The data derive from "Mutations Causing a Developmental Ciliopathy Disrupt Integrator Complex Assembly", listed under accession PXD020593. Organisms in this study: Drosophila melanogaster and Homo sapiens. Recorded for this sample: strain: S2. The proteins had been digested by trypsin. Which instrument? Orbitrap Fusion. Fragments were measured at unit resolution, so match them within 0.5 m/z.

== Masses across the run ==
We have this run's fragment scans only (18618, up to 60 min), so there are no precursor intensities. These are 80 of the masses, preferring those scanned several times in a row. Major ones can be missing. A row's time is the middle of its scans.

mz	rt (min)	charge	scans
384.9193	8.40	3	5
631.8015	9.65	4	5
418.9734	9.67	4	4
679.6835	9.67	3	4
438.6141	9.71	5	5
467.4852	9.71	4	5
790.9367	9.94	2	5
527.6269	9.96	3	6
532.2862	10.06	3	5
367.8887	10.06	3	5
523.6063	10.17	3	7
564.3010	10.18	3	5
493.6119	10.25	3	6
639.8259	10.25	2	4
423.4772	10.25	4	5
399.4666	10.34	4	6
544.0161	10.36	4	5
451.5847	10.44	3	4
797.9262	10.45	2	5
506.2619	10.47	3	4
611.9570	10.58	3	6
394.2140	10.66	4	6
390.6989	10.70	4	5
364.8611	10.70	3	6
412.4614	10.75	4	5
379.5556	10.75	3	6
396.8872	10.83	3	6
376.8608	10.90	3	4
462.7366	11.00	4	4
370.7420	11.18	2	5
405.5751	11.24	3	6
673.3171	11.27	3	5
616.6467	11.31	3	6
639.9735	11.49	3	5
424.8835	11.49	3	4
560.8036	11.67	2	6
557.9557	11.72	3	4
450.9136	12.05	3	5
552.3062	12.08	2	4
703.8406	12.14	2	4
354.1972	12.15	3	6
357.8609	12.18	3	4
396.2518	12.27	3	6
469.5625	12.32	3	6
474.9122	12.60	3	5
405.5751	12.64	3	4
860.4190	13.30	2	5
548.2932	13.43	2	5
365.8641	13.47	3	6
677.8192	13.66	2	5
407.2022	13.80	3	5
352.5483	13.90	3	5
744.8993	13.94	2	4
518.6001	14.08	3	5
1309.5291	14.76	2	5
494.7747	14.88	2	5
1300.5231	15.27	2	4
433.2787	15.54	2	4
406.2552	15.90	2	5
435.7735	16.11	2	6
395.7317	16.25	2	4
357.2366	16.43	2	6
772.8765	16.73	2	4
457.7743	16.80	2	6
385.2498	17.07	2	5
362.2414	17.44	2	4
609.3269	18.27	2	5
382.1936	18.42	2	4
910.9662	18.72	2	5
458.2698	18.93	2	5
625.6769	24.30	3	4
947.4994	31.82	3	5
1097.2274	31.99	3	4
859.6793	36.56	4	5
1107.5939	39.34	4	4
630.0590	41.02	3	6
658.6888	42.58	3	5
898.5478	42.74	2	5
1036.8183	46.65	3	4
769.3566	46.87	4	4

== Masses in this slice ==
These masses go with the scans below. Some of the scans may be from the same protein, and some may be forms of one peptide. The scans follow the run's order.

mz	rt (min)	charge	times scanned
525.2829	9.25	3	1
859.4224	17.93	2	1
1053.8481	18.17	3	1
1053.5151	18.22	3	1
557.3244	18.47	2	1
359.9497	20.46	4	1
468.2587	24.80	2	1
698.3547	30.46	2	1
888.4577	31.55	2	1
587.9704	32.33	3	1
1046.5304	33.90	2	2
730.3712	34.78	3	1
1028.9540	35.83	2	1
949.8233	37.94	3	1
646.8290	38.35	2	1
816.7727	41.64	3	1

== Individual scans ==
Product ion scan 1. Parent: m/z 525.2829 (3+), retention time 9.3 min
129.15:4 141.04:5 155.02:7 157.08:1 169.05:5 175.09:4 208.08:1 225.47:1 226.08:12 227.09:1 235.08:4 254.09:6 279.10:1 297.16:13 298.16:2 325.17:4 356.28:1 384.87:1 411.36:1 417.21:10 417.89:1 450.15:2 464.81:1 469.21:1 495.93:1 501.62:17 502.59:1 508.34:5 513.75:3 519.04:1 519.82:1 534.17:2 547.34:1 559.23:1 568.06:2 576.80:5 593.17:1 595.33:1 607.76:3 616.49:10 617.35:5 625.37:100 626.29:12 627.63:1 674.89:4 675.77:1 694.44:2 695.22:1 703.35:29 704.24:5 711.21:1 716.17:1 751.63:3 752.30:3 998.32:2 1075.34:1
Peptide candidates: {"APGVPHSHTRPYVR": 0.99}
Protein: Large ribosomal subunit protein eL18 (RpL18, Q9VS34)
Assignments: y10^2 at 625.37; y12^2 at 703.35; y13^3 at 501.62; a4 at 297.16; b3 at 226.08; y10-18^2 at 616.49; y10^3 at 417.21; y9^2 at 576.80; y8^2 at 508.34; a2 at 141.04; b2 at 169.05; b4 at 325.17; y11^2 at 674.89; y1 at 175.09; y12-18^2 at 694.44

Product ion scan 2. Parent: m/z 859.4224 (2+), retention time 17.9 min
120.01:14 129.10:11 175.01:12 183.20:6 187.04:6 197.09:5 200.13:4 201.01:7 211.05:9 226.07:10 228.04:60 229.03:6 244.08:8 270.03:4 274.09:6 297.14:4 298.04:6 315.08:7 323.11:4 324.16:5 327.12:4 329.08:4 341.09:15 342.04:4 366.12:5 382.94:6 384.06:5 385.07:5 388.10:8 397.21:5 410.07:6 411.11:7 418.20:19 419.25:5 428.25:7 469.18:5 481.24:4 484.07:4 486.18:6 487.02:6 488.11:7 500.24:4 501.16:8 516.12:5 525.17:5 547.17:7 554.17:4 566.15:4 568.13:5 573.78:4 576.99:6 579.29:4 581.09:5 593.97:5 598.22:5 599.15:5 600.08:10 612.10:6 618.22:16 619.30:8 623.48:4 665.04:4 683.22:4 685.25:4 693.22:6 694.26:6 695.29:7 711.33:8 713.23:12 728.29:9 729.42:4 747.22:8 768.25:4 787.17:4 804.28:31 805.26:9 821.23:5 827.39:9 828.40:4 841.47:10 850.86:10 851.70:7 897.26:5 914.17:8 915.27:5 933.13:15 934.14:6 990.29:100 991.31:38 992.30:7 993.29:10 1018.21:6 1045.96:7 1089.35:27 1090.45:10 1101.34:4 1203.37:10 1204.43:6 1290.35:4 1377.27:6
Peptide candidates: {"LNLSSNVGEGEAEGSVR": 0.99}
Protein: Protein tramtrack, beta isoform (ttk, P17789)
Assignments: y10 at 990.29; b2 at 228.04; y10+i at 991.31; y8 at 804.28; y11 at 1089.35; y4 at 418.20; y6 at 618.22; b3 at 341.09; y9 at 933.13; y1 at 175.01; y11+i at 1090.45; y12 at 1203.37; b7 at 728.29; b2-17 at 211.05; y8+i at 805.26; y7 at 747.22; b7-17 at 711.33; y6+i at 619.30; b4-17 at 411.11; y5 at 547.17; b4 at 428.25; y2 at 274.09; b4-18 at 410.07; y12+i at 1204.43; y9+i at 934.14; y4+i at 419.25; b3-17 at 324.16; b9-17 at 897.26; a2 at 200.13; b7+i at 729.42; b8-17 at 768.25; b3-18 at 323.11

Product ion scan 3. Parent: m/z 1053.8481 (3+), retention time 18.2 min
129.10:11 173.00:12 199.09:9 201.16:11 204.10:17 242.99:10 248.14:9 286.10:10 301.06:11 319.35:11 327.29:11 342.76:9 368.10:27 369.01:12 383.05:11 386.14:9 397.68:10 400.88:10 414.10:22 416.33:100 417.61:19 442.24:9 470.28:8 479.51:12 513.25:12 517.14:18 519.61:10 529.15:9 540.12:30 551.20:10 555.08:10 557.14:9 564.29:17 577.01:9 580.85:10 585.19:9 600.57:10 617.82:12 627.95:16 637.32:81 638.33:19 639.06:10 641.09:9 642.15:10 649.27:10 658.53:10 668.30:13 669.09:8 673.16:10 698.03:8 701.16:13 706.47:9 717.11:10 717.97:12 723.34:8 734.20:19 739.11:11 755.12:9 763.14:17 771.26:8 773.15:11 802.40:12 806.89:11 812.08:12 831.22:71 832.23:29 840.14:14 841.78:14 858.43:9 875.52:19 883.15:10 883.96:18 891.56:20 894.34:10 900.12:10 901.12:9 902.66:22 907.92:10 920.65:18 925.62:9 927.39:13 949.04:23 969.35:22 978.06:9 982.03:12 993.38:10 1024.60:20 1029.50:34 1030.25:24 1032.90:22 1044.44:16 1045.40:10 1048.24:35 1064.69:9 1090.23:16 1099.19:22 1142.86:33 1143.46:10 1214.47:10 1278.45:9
Peptide candidates: {"ISSGSVENTSSATNGPHSN[+0.9840]STLPTPPPPPQAK with an M+1 precursor": 0.60, "ISSGSVENTSSATN[+0.9840]GPHSNSTLPTPPPPPQAK with an M+1 precursor": 0.30}
Protein: non-specific serine/threonine protein kinase (SRPK, A0A6M3Q7C8)
Assignments, assuming the first: y8^2 at 416.33; y6 at 637.32; y8 at 831.22; y10 at 1029.50; y23^2 or y11 at 1142.86; y5 at 540.12; y8+i at 832.23; y22^2 at 1099.19; y19^2 at 969.35; b5-18 at 414.10; y7 at 734.20; y6+i at 638.33; y17^2 at 883.96; b6-18 at 513.25

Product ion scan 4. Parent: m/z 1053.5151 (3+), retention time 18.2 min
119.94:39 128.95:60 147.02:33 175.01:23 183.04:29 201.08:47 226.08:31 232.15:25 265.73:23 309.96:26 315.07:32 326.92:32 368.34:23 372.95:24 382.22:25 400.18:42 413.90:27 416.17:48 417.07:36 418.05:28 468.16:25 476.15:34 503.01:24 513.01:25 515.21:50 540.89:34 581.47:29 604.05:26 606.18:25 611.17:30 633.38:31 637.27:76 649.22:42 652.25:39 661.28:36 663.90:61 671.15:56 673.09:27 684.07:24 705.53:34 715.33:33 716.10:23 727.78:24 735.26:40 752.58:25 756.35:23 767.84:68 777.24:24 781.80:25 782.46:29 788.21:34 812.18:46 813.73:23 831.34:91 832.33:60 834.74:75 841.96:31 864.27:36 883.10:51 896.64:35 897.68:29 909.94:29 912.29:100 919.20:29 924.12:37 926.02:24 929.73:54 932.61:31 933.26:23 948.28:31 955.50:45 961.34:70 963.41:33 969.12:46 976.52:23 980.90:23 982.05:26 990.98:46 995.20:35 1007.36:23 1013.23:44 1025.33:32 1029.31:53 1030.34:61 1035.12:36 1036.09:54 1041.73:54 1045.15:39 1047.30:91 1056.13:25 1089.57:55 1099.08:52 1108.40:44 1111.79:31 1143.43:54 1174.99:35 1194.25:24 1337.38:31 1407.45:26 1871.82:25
Peptide candidates: {"ISSGSVENTSSATN[+0.9840]GPHSNSTLPTPPPPPQAK": 0.80}
Protein: non-specific serine/threonine protein kinase (SRPK, A0A6M3Q7C8), if the peptide is right
Assignments: y18^2 at 912.29; y8 at 831.34; y6 at 637.27; y16^2 at 834.74; y8+i at 832.33; y1-18 at 128.95; y10 at 1029.31; y22^2 at 1099.08; b2 at 201.08; y1 at 147.02; y9 at 932.61; y27^3 at 909.94; b2-18 at 183.04; b29^2 or y28^2 at 1407.45

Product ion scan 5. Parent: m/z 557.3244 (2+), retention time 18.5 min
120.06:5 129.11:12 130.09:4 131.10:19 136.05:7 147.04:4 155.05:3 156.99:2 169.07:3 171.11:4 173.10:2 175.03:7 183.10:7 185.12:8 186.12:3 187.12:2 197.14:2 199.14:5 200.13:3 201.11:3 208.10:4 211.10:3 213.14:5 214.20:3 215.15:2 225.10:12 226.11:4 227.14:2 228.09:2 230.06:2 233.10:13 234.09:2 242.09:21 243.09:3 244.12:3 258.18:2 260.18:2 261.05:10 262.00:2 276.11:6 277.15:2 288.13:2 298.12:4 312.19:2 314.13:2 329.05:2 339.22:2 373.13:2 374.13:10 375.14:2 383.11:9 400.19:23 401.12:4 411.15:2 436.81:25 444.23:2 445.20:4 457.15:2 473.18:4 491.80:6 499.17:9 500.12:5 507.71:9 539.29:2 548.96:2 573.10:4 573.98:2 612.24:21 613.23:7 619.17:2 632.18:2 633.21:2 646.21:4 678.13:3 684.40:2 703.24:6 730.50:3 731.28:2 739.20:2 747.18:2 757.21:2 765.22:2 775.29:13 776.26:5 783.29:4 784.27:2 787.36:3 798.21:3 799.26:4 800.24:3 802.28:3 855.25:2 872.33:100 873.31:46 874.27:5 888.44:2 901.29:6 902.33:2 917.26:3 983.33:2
Peptide candidates: {"IQPYLVPQR": 0.99}
Protein: Protein tramtrack, beta isoform (ttk, P17789)
Assignments: y7 at 872.33; y7+i at 873.31; y7^2 at 436.81; y3 at 400.19; b2 at 242.09; y5 at 612.24; y6 at 775.29; b2-17 at 225.10; y4 at 499.17; y3-17 at 383.11; imm. Y at 136.05; y5+i at 613.23; y1 at 175.03; y6+i at 776.26; y3+i at 401.12; y1-18 at 156.99

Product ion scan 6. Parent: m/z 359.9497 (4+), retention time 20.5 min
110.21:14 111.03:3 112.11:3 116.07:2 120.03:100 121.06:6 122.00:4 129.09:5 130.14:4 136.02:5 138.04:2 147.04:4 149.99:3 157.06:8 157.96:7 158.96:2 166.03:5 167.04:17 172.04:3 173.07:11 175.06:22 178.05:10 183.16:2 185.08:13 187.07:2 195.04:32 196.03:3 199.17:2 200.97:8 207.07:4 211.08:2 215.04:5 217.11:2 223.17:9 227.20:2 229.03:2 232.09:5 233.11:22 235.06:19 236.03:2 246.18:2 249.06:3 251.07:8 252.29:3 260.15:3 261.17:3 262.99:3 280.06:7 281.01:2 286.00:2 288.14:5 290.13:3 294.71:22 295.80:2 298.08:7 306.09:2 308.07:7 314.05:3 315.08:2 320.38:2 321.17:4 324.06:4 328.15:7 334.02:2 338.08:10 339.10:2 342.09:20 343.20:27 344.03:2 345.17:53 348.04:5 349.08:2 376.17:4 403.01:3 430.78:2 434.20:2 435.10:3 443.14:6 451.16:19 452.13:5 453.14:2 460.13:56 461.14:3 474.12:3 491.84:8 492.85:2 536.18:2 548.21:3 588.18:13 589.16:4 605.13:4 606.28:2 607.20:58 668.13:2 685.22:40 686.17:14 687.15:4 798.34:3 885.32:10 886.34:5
Peptide candidates: {"FGHLPSLPHIYR": 0.99}
Protein: Transcription initiation factor TFIID subunit 2 (Taf2, Q24325)
Assignments: imm. F at 120.03; y5 at 685.22; y5^2 at 343.20; y1 at 175.06; y4^2 at 294.71; b3 at 342.09; y3 at 451.16; y5+i at 686.17; y4 at 588.18; y2 at 338.08; y7 at 885.32; y1-18 at 157.06; y7^2 at 443.14; y7+i at 886.34; y3+i at 452.13; imm. Y at 136.02; b3-18 at 324.06; y4+i at 589.16; y6 at 798.34; y9^2 at 548.21; a3 at 314.05

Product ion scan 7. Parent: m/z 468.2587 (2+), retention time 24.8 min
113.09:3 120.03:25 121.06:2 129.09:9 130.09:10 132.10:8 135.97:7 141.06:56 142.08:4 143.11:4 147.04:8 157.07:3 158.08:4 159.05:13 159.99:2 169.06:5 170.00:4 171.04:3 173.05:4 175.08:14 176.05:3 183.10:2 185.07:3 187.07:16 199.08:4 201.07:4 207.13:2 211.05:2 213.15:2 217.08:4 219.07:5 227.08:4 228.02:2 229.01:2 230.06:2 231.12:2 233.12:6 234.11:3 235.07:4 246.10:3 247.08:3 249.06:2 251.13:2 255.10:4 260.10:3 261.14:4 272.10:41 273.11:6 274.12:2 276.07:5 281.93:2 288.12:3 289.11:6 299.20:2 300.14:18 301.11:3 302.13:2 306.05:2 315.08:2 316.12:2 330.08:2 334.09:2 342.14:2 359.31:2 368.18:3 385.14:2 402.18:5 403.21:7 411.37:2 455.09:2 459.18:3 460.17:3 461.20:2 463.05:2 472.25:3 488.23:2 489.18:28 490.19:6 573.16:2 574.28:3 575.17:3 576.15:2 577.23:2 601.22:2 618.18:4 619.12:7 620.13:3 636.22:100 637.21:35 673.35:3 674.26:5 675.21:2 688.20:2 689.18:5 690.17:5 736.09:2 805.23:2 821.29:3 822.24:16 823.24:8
Peptide candidates: {"LWFSINR": 0.99}
Protein: Transcription initiation factor TFIID subunit 2 (Taf2, Q24325)
Assignments: y5 at 636.22; a2 at 272.10; y5+i at 637.21; y4 at 489.18; imm. F at 120.03; b2 at 300.14; y6 at 822.24; y1 at 175.08; imm. W at 159.05; y6+i at 823.24; y2 at 289.11; y4+i at 490.19; y3 at 402.18; y1-17 at 158.08; y1-18 at 157.07; y3-17 at 385.14

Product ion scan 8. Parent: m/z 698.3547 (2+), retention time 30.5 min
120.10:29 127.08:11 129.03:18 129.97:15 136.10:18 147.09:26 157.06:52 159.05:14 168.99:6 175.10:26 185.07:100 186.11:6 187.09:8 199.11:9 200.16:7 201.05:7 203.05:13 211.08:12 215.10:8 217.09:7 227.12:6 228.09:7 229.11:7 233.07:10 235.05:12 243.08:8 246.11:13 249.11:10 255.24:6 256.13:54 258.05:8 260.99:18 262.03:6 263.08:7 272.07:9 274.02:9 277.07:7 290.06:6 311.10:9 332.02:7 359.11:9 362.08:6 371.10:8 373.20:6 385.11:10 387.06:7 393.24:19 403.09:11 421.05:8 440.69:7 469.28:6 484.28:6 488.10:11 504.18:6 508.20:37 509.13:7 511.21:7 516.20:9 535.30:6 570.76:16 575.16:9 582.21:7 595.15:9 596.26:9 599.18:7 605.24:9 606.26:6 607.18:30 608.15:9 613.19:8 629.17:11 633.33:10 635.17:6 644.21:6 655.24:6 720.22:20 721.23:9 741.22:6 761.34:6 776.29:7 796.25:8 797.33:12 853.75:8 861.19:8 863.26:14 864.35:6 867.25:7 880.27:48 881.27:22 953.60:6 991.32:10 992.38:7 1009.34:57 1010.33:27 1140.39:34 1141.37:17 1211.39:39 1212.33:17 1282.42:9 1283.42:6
Peptide candidates: {"IAAMEC[+57.0215]LVDFVK": 0.99}
Protein: Transcription initiation factor TFIID subunit 2 (Taf2, Q24325)
Assignments: b2 at 185.07; y8 at 1009.34; b3 at 256.13; a2 at 157.06; y7 at 880.27; y10 at 1211.39; y4 at 508.20; y9 at 1140.39; y5 at 607.18; imm. F at 120.10; y8+i at 1010.33; y1 at 147.09; y7+i at 881.27; y6 at 720.22; y3 at 393.24; y1-18 at 129.03; y9+i at 1141.37; y10+i at 1212.33; y9^2 at 570.76; y7-17 at 863.26; y2 at 246.11; a5 at 488.10; y8-18 at 991.32; y11 at 1282.42; y5+i at 608.15; a4 at 359.11; y6+i at 721.23; b5 at 516.20; y4+i at 509.13; y7^2 at 440.69; b4 at 387.06; y11+i at 1283.42; y7-17+i at 864.35

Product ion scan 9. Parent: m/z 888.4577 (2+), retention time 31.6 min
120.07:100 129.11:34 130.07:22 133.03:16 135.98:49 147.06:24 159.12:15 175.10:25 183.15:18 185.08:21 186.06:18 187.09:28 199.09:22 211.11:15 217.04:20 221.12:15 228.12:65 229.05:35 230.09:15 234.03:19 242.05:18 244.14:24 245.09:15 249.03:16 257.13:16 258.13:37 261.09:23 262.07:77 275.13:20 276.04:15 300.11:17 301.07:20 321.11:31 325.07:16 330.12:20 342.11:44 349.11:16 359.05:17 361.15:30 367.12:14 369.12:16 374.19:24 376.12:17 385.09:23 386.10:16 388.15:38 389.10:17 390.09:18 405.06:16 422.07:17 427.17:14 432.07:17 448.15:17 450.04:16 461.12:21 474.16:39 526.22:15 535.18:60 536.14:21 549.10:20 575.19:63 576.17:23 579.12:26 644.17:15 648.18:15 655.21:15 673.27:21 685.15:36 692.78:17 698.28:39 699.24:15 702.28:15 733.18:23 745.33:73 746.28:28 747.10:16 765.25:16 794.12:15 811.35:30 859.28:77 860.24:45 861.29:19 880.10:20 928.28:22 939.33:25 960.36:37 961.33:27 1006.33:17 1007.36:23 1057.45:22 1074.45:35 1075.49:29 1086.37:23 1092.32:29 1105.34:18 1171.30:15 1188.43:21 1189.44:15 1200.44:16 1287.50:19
Peptide candidates: {"LNNFSNFQLYFLQK": 0.99}
Protein: Transcription initiation factor TFIID subunit 2 (Taf2, Q24325)
Assignments: imm. F at 120.07; b2 at 228.12; y4 at 535.18; imm. Y at 135.98; b3 at 342.11; y5 at 698.28; y3 at 388.15; y1-18 at 129.11; y6 at 811.35; y7 at 939.33; y1 at 147.06; b5 at 576.17; y8 at 1086.37; b6-17 at 673.27; a4 at 461.12; y4+i at 536.14; y2 at 275.13; y10 at 1287.50; b3-17 at 325.07; y9 at 1200.44; y5+i at 699.24; b2-17 at 211.11

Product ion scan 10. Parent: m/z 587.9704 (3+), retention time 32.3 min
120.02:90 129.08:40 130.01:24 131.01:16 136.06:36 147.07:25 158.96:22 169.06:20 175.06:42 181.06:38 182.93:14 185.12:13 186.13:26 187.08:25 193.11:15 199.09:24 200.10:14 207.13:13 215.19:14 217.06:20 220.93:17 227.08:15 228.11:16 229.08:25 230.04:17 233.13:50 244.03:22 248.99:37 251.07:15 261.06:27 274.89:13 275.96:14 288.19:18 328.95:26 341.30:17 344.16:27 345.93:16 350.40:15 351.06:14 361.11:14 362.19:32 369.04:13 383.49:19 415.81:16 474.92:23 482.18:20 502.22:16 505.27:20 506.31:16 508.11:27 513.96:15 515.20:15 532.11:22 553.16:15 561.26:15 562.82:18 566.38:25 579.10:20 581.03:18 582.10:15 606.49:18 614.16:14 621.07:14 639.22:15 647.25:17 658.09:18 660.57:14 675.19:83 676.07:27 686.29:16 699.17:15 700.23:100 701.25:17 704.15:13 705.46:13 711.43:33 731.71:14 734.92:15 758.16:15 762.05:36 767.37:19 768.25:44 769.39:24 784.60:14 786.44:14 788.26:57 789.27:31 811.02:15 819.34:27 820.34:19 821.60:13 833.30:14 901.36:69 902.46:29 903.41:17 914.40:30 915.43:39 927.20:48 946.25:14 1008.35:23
Peptide candidates: {"NDFEGQAVLINC[+57.0215]LLR": 0.99}
Protein: Probable 26S proteasome non-ATPase regulatory subunit 3 (Rpn3, P25161)
Assignments: imm. F at 120.02; y5 at 675.19; y7 at 901.36; y6 at 788.26; y1 at 175.06; b7 at 762.05; y6+i at 789.27; y7+i at 902.46; y5+i at 676.07; y2 at 288.19; y4 at 561.26

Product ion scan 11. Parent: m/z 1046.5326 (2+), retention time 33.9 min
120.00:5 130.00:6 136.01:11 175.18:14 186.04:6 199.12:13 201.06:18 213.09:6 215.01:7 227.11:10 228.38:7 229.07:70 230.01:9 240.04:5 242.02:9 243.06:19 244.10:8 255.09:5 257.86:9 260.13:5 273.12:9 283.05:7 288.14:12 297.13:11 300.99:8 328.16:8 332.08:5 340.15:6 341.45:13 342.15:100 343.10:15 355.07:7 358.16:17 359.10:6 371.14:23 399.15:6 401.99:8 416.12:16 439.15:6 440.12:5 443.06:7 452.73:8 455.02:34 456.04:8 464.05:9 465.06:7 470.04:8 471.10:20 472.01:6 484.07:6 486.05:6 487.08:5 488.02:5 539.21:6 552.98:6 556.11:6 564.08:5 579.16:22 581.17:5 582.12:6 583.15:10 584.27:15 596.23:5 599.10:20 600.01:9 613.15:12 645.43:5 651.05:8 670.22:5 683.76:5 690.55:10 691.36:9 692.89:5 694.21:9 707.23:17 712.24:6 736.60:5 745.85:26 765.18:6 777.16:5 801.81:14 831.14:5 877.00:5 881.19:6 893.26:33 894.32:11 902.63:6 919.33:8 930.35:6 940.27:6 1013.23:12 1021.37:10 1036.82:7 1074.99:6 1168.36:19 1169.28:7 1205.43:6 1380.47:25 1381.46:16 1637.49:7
Peptide candidates: {"DLIIEQPDFQWQYQLR": 0.99}
Protein: Transcription initiation factor TFIID subunit 2 (Taf2, Q24325)
Assignments: b3 at 342.15; b2 at 229.07; b4 at 455.02; y6 at 893.26; y11-18^2 at 745.85; y10 at 1380.47; y4 at 579.16; y8 at 1168.36; a2 at 201.06; y5 at 707.23; y10+i at 1381.46; y3 at 416.12; b5 at 584.27; y1 at 175.18; y2 at 288.14; imm. Y at 136.01; y6+i at 894.32; y7 at 1021.37; b6-18 at 694.21; b4+i at 456.04; y12 at 1637.49; y8+i at 1169.28; b6 at 712.24; y3-17 at 399.15; a5 at 556.11; imm. F at 120.00

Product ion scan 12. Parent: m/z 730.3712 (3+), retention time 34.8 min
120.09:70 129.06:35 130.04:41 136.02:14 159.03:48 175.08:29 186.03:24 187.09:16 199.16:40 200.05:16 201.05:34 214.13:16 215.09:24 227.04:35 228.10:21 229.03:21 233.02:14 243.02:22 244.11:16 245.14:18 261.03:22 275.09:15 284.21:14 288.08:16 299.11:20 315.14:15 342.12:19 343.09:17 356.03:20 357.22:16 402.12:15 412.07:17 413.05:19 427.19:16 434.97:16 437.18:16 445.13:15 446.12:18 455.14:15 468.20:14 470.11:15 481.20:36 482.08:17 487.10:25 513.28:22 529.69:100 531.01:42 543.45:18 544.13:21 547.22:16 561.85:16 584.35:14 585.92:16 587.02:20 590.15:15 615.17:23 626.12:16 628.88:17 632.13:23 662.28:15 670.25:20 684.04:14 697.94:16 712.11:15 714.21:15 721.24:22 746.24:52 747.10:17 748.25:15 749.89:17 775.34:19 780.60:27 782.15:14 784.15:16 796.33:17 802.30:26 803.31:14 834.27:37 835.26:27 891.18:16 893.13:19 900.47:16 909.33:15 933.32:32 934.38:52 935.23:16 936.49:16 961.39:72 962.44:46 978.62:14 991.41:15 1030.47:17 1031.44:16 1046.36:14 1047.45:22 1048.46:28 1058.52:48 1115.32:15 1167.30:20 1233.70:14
Peptide candidates: {"VANQMVASWSGPPAMLNIFR": 0.90, "EVLIIQNVLNC[+57.0215]FNDDQVR": 0.05}
Protein: Transcription initiation factor TFIID subunit 2 (Taf2, Q24325)
Assignments, assuming the first: y9^2 at 529.69; y8 at 961.39; imm. F at 120.09; b18^2 at 934.38; y9 at 1058.52; imm. W at 159.03; y8+i at 962.44; y8^2 at 481.20; y1 at 175.08; b5 at 544.13; b4 at 413.05; y6-18 at 775.34; b7 at 714.21; y5 at 662.28

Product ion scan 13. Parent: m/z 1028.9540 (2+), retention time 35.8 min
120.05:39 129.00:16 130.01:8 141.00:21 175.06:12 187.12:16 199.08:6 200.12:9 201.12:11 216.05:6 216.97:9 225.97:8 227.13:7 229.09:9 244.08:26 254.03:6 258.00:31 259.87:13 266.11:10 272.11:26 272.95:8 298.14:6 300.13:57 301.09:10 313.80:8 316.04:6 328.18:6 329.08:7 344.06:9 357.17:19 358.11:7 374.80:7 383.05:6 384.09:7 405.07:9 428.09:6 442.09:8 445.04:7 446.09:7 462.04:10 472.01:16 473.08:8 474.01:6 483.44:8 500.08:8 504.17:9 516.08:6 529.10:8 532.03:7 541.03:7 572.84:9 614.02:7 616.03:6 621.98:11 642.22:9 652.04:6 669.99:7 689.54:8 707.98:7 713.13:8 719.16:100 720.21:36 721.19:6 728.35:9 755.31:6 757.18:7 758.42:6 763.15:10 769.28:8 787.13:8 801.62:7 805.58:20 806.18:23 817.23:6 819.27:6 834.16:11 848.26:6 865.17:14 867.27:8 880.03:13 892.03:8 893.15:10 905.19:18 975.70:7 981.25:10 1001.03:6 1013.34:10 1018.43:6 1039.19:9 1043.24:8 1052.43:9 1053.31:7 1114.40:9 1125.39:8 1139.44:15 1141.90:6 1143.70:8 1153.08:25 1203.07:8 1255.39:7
Peptide candidates: {"LWFPC[+57.0215]VDSFADPC[+57.0215]TWR": 0.99}
Protein: Transcription initiation factor TFIID subunit 2 (Taf2, Q24325)
Assignments: y5 at 719.16; b2 at 300.13; imm. F at 120.05; y5+i at 720.21; a2 at 272.11; y7 at 905.19; y9 at 1139.44; y1 at 175.06; y6 at 834.16; y4 at 621.98; y3 at 462.04; y2-17 at 344.06; y8 at 1052.43; y3-17 at 445.04; y8+i at 1053.31; y12^2 at 757.18; a4 at 516.08; y6-17 at 817.23

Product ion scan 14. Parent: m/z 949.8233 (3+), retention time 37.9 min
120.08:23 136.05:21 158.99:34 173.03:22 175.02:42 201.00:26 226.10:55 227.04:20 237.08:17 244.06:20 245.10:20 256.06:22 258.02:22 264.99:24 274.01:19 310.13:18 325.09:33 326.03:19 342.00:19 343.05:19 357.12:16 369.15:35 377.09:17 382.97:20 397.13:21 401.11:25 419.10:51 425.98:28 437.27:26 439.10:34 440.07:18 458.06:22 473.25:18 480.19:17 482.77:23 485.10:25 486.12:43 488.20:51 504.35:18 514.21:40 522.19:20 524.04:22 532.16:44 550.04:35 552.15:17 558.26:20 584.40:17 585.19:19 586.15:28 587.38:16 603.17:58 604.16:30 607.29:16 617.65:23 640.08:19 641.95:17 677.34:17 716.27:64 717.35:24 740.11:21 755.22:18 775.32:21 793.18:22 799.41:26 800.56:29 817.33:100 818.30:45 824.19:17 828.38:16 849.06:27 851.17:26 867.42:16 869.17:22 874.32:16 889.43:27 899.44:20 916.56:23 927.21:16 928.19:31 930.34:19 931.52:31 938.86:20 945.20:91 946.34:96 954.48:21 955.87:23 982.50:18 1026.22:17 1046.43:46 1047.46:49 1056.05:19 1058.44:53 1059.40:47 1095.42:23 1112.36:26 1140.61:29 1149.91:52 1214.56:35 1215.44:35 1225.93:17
Peptide candidates: {"TATYLPQVATEQGWDQLQTIDSLLR": 0.99}
Protein: Uncharacterized protein CG5902 (CG5902, Q9VCF0)
Assignments: y7 at 817.33; y6 at 716.27; y5 at 603.17; y9 at 1058.44; y20^2 at 1149.91; y4 at 488.20; b10 at 1046.43; y7+i at 818.30; b5-18 at 532.16; y1 at 175.02; b5 at 550.04; imm. W at 158.99; y5+i at 604.16; y5-17 at 586.15; y3^2 at 201.00; y3 at 401.11; y6+i at 717.35; b2 at 173.03; imm. Y at 136.05; b7 at 775.32; b3 at 274.01; y5-18 at 585.19; y8^2 or b9^2 at 473.25; b8 at 874.32

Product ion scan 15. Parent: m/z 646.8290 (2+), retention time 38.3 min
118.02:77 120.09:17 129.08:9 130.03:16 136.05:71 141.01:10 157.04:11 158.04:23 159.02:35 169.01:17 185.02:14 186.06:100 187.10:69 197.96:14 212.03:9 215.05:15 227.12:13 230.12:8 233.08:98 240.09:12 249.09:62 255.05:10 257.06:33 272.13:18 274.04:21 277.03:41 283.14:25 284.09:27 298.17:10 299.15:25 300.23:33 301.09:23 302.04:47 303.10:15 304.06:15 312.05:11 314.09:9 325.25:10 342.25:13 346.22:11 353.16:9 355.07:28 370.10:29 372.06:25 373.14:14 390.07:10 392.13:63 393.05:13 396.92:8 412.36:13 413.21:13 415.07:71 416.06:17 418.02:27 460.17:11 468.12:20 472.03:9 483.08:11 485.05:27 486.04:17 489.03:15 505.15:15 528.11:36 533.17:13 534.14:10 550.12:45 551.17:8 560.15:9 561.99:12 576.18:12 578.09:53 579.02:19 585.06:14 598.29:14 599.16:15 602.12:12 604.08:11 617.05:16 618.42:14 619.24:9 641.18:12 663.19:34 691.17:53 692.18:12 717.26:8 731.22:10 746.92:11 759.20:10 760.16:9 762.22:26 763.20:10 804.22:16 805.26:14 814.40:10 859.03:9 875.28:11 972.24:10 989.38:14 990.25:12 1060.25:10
Peptide candidates: {"YLDWILANADV": 0.99}
Protein: Phenoloxidase-activating factor 2 (Dmel\CG9372, Q9VW19)
Assignments: y2 at 233.08; y1 at 118.02; b3 at 392.13; a2 at 249.09; b4 at 578.09; b5 at 691.17; a4 at 550.12; b2 at 277.03; imm. W at 159.02; y4 at 418.02; b4+i at 579.02; b6 at 804.22; y5 at 489.03; b8 at 989.38; b3+i at 393.05; b5+i at 692.18; y6 at 602.12; b7 at 875.28; b4-18 at 560.15

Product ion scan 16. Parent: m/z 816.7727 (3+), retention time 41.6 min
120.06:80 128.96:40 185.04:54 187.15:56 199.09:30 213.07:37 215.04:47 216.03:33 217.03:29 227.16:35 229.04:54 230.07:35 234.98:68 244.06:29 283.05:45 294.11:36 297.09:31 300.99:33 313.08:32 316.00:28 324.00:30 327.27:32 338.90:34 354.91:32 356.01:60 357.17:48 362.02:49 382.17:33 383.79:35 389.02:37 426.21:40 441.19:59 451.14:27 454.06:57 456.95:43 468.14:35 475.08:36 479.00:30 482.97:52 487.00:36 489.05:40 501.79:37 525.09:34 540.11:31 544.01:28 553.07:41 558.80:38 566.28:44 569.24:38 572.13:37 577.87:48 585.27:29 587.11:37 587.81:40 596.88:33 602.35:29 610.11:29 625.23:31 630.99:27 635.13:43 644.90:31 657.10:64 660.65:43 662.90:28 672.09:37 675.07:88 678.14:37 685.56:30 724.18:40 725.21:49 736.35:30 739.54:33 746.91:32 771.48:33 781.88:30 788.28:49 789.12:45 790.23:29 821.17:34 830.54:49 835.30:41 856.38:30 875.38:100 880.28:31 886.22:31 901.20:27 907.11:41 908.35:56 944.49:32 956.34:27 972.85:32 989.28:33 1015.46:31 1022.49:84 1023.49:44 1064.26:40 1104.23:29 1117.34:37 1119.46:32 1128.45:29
Peptide candidates: {"IIQSFAEPIENALFSITDQIAK": 0.99}
Protein: Spc105-related, isoform B (Spc105R, M9PIC9)
Assignments: y8 at 875.38; y6 at 675.07; y9 at 1022.49; imm. F at 120.06; y15^2 at 830.54; y13^2 at 725.21; y7 at 788.28; y9+i at 1023.49; y12^2 at 660.65; b2 at 227.16; a2 at 199.09; y14^2 at 781.88; b10 at 1128.45

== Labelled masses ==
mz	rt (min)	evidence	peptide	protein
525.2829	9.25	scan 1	APGVPHSHTRPYVR	RpL18
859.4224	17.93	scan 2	LNLSSNVGEGEAEGSVR	ttk
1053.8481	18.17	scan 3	ISSGSVENTSSATNGPHSN[+0.9840]STLPTPPPPPQAK with an M+1 precursor (uncertain)	SRPK
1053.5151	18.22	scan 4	ISSGSVENTSSATN[+0.9840]GPHSNSTLPTPPPPPQAK (uncertain)	SRPK, if the peptide is right
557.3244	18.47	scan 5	IQPYLVPQR	ttk
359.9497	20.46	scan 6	FGHLPSLPHIYR	Taf2
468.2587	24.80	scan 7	LWFSINR	Taf2
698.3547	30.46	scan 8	IAAMEC[+57.0215]LVDFVK	Taf2
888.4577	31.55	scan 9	LNNFSNFQLYFLQK	Taf2
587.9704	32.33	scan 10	NDFEGQAVLINC[+57.0215]LLR	Rpn3
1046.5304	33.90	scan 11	DLIIEQPDFQWQYQLR	Taf2
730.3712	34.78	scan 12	VANQMVASWSGPPAMLNIFR	Taf2
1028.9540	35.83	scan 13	LWFPC[+57.0215]VDSFADPC[+57.0215]TWR	Taf2
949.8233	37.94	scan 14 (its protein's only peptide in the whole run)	TATYLPQVATEQGWDQLQTIDSLLR	CG5902 (rests on one peptide)
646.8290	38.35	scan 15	YLDWILANADV	Phenoloxidase-activating factor 2 (Q9VW19)
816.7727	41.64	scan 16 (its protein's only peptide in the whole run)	IIQSFAEPIENALFSITDQIAK	Spc105R (rests on one peptide)

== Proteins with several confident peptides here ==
- Scans 2 and 5: 2 peptides of Protein tramtrack, beta isoform (ttk, P17789). These scans cover residues 150-158 and 481-497 of its 643 residues.
- Scans 6, 7, 8, 9, 11, 12 and 13: 7 peptides of Transcription initiation factor TFIID subunit 2 (Taf2, Q24325). These scans cover residues 180-195, 642-657, 708-727, 741-754, 869-880, 893-904 and 958-964 of its 1221 residues.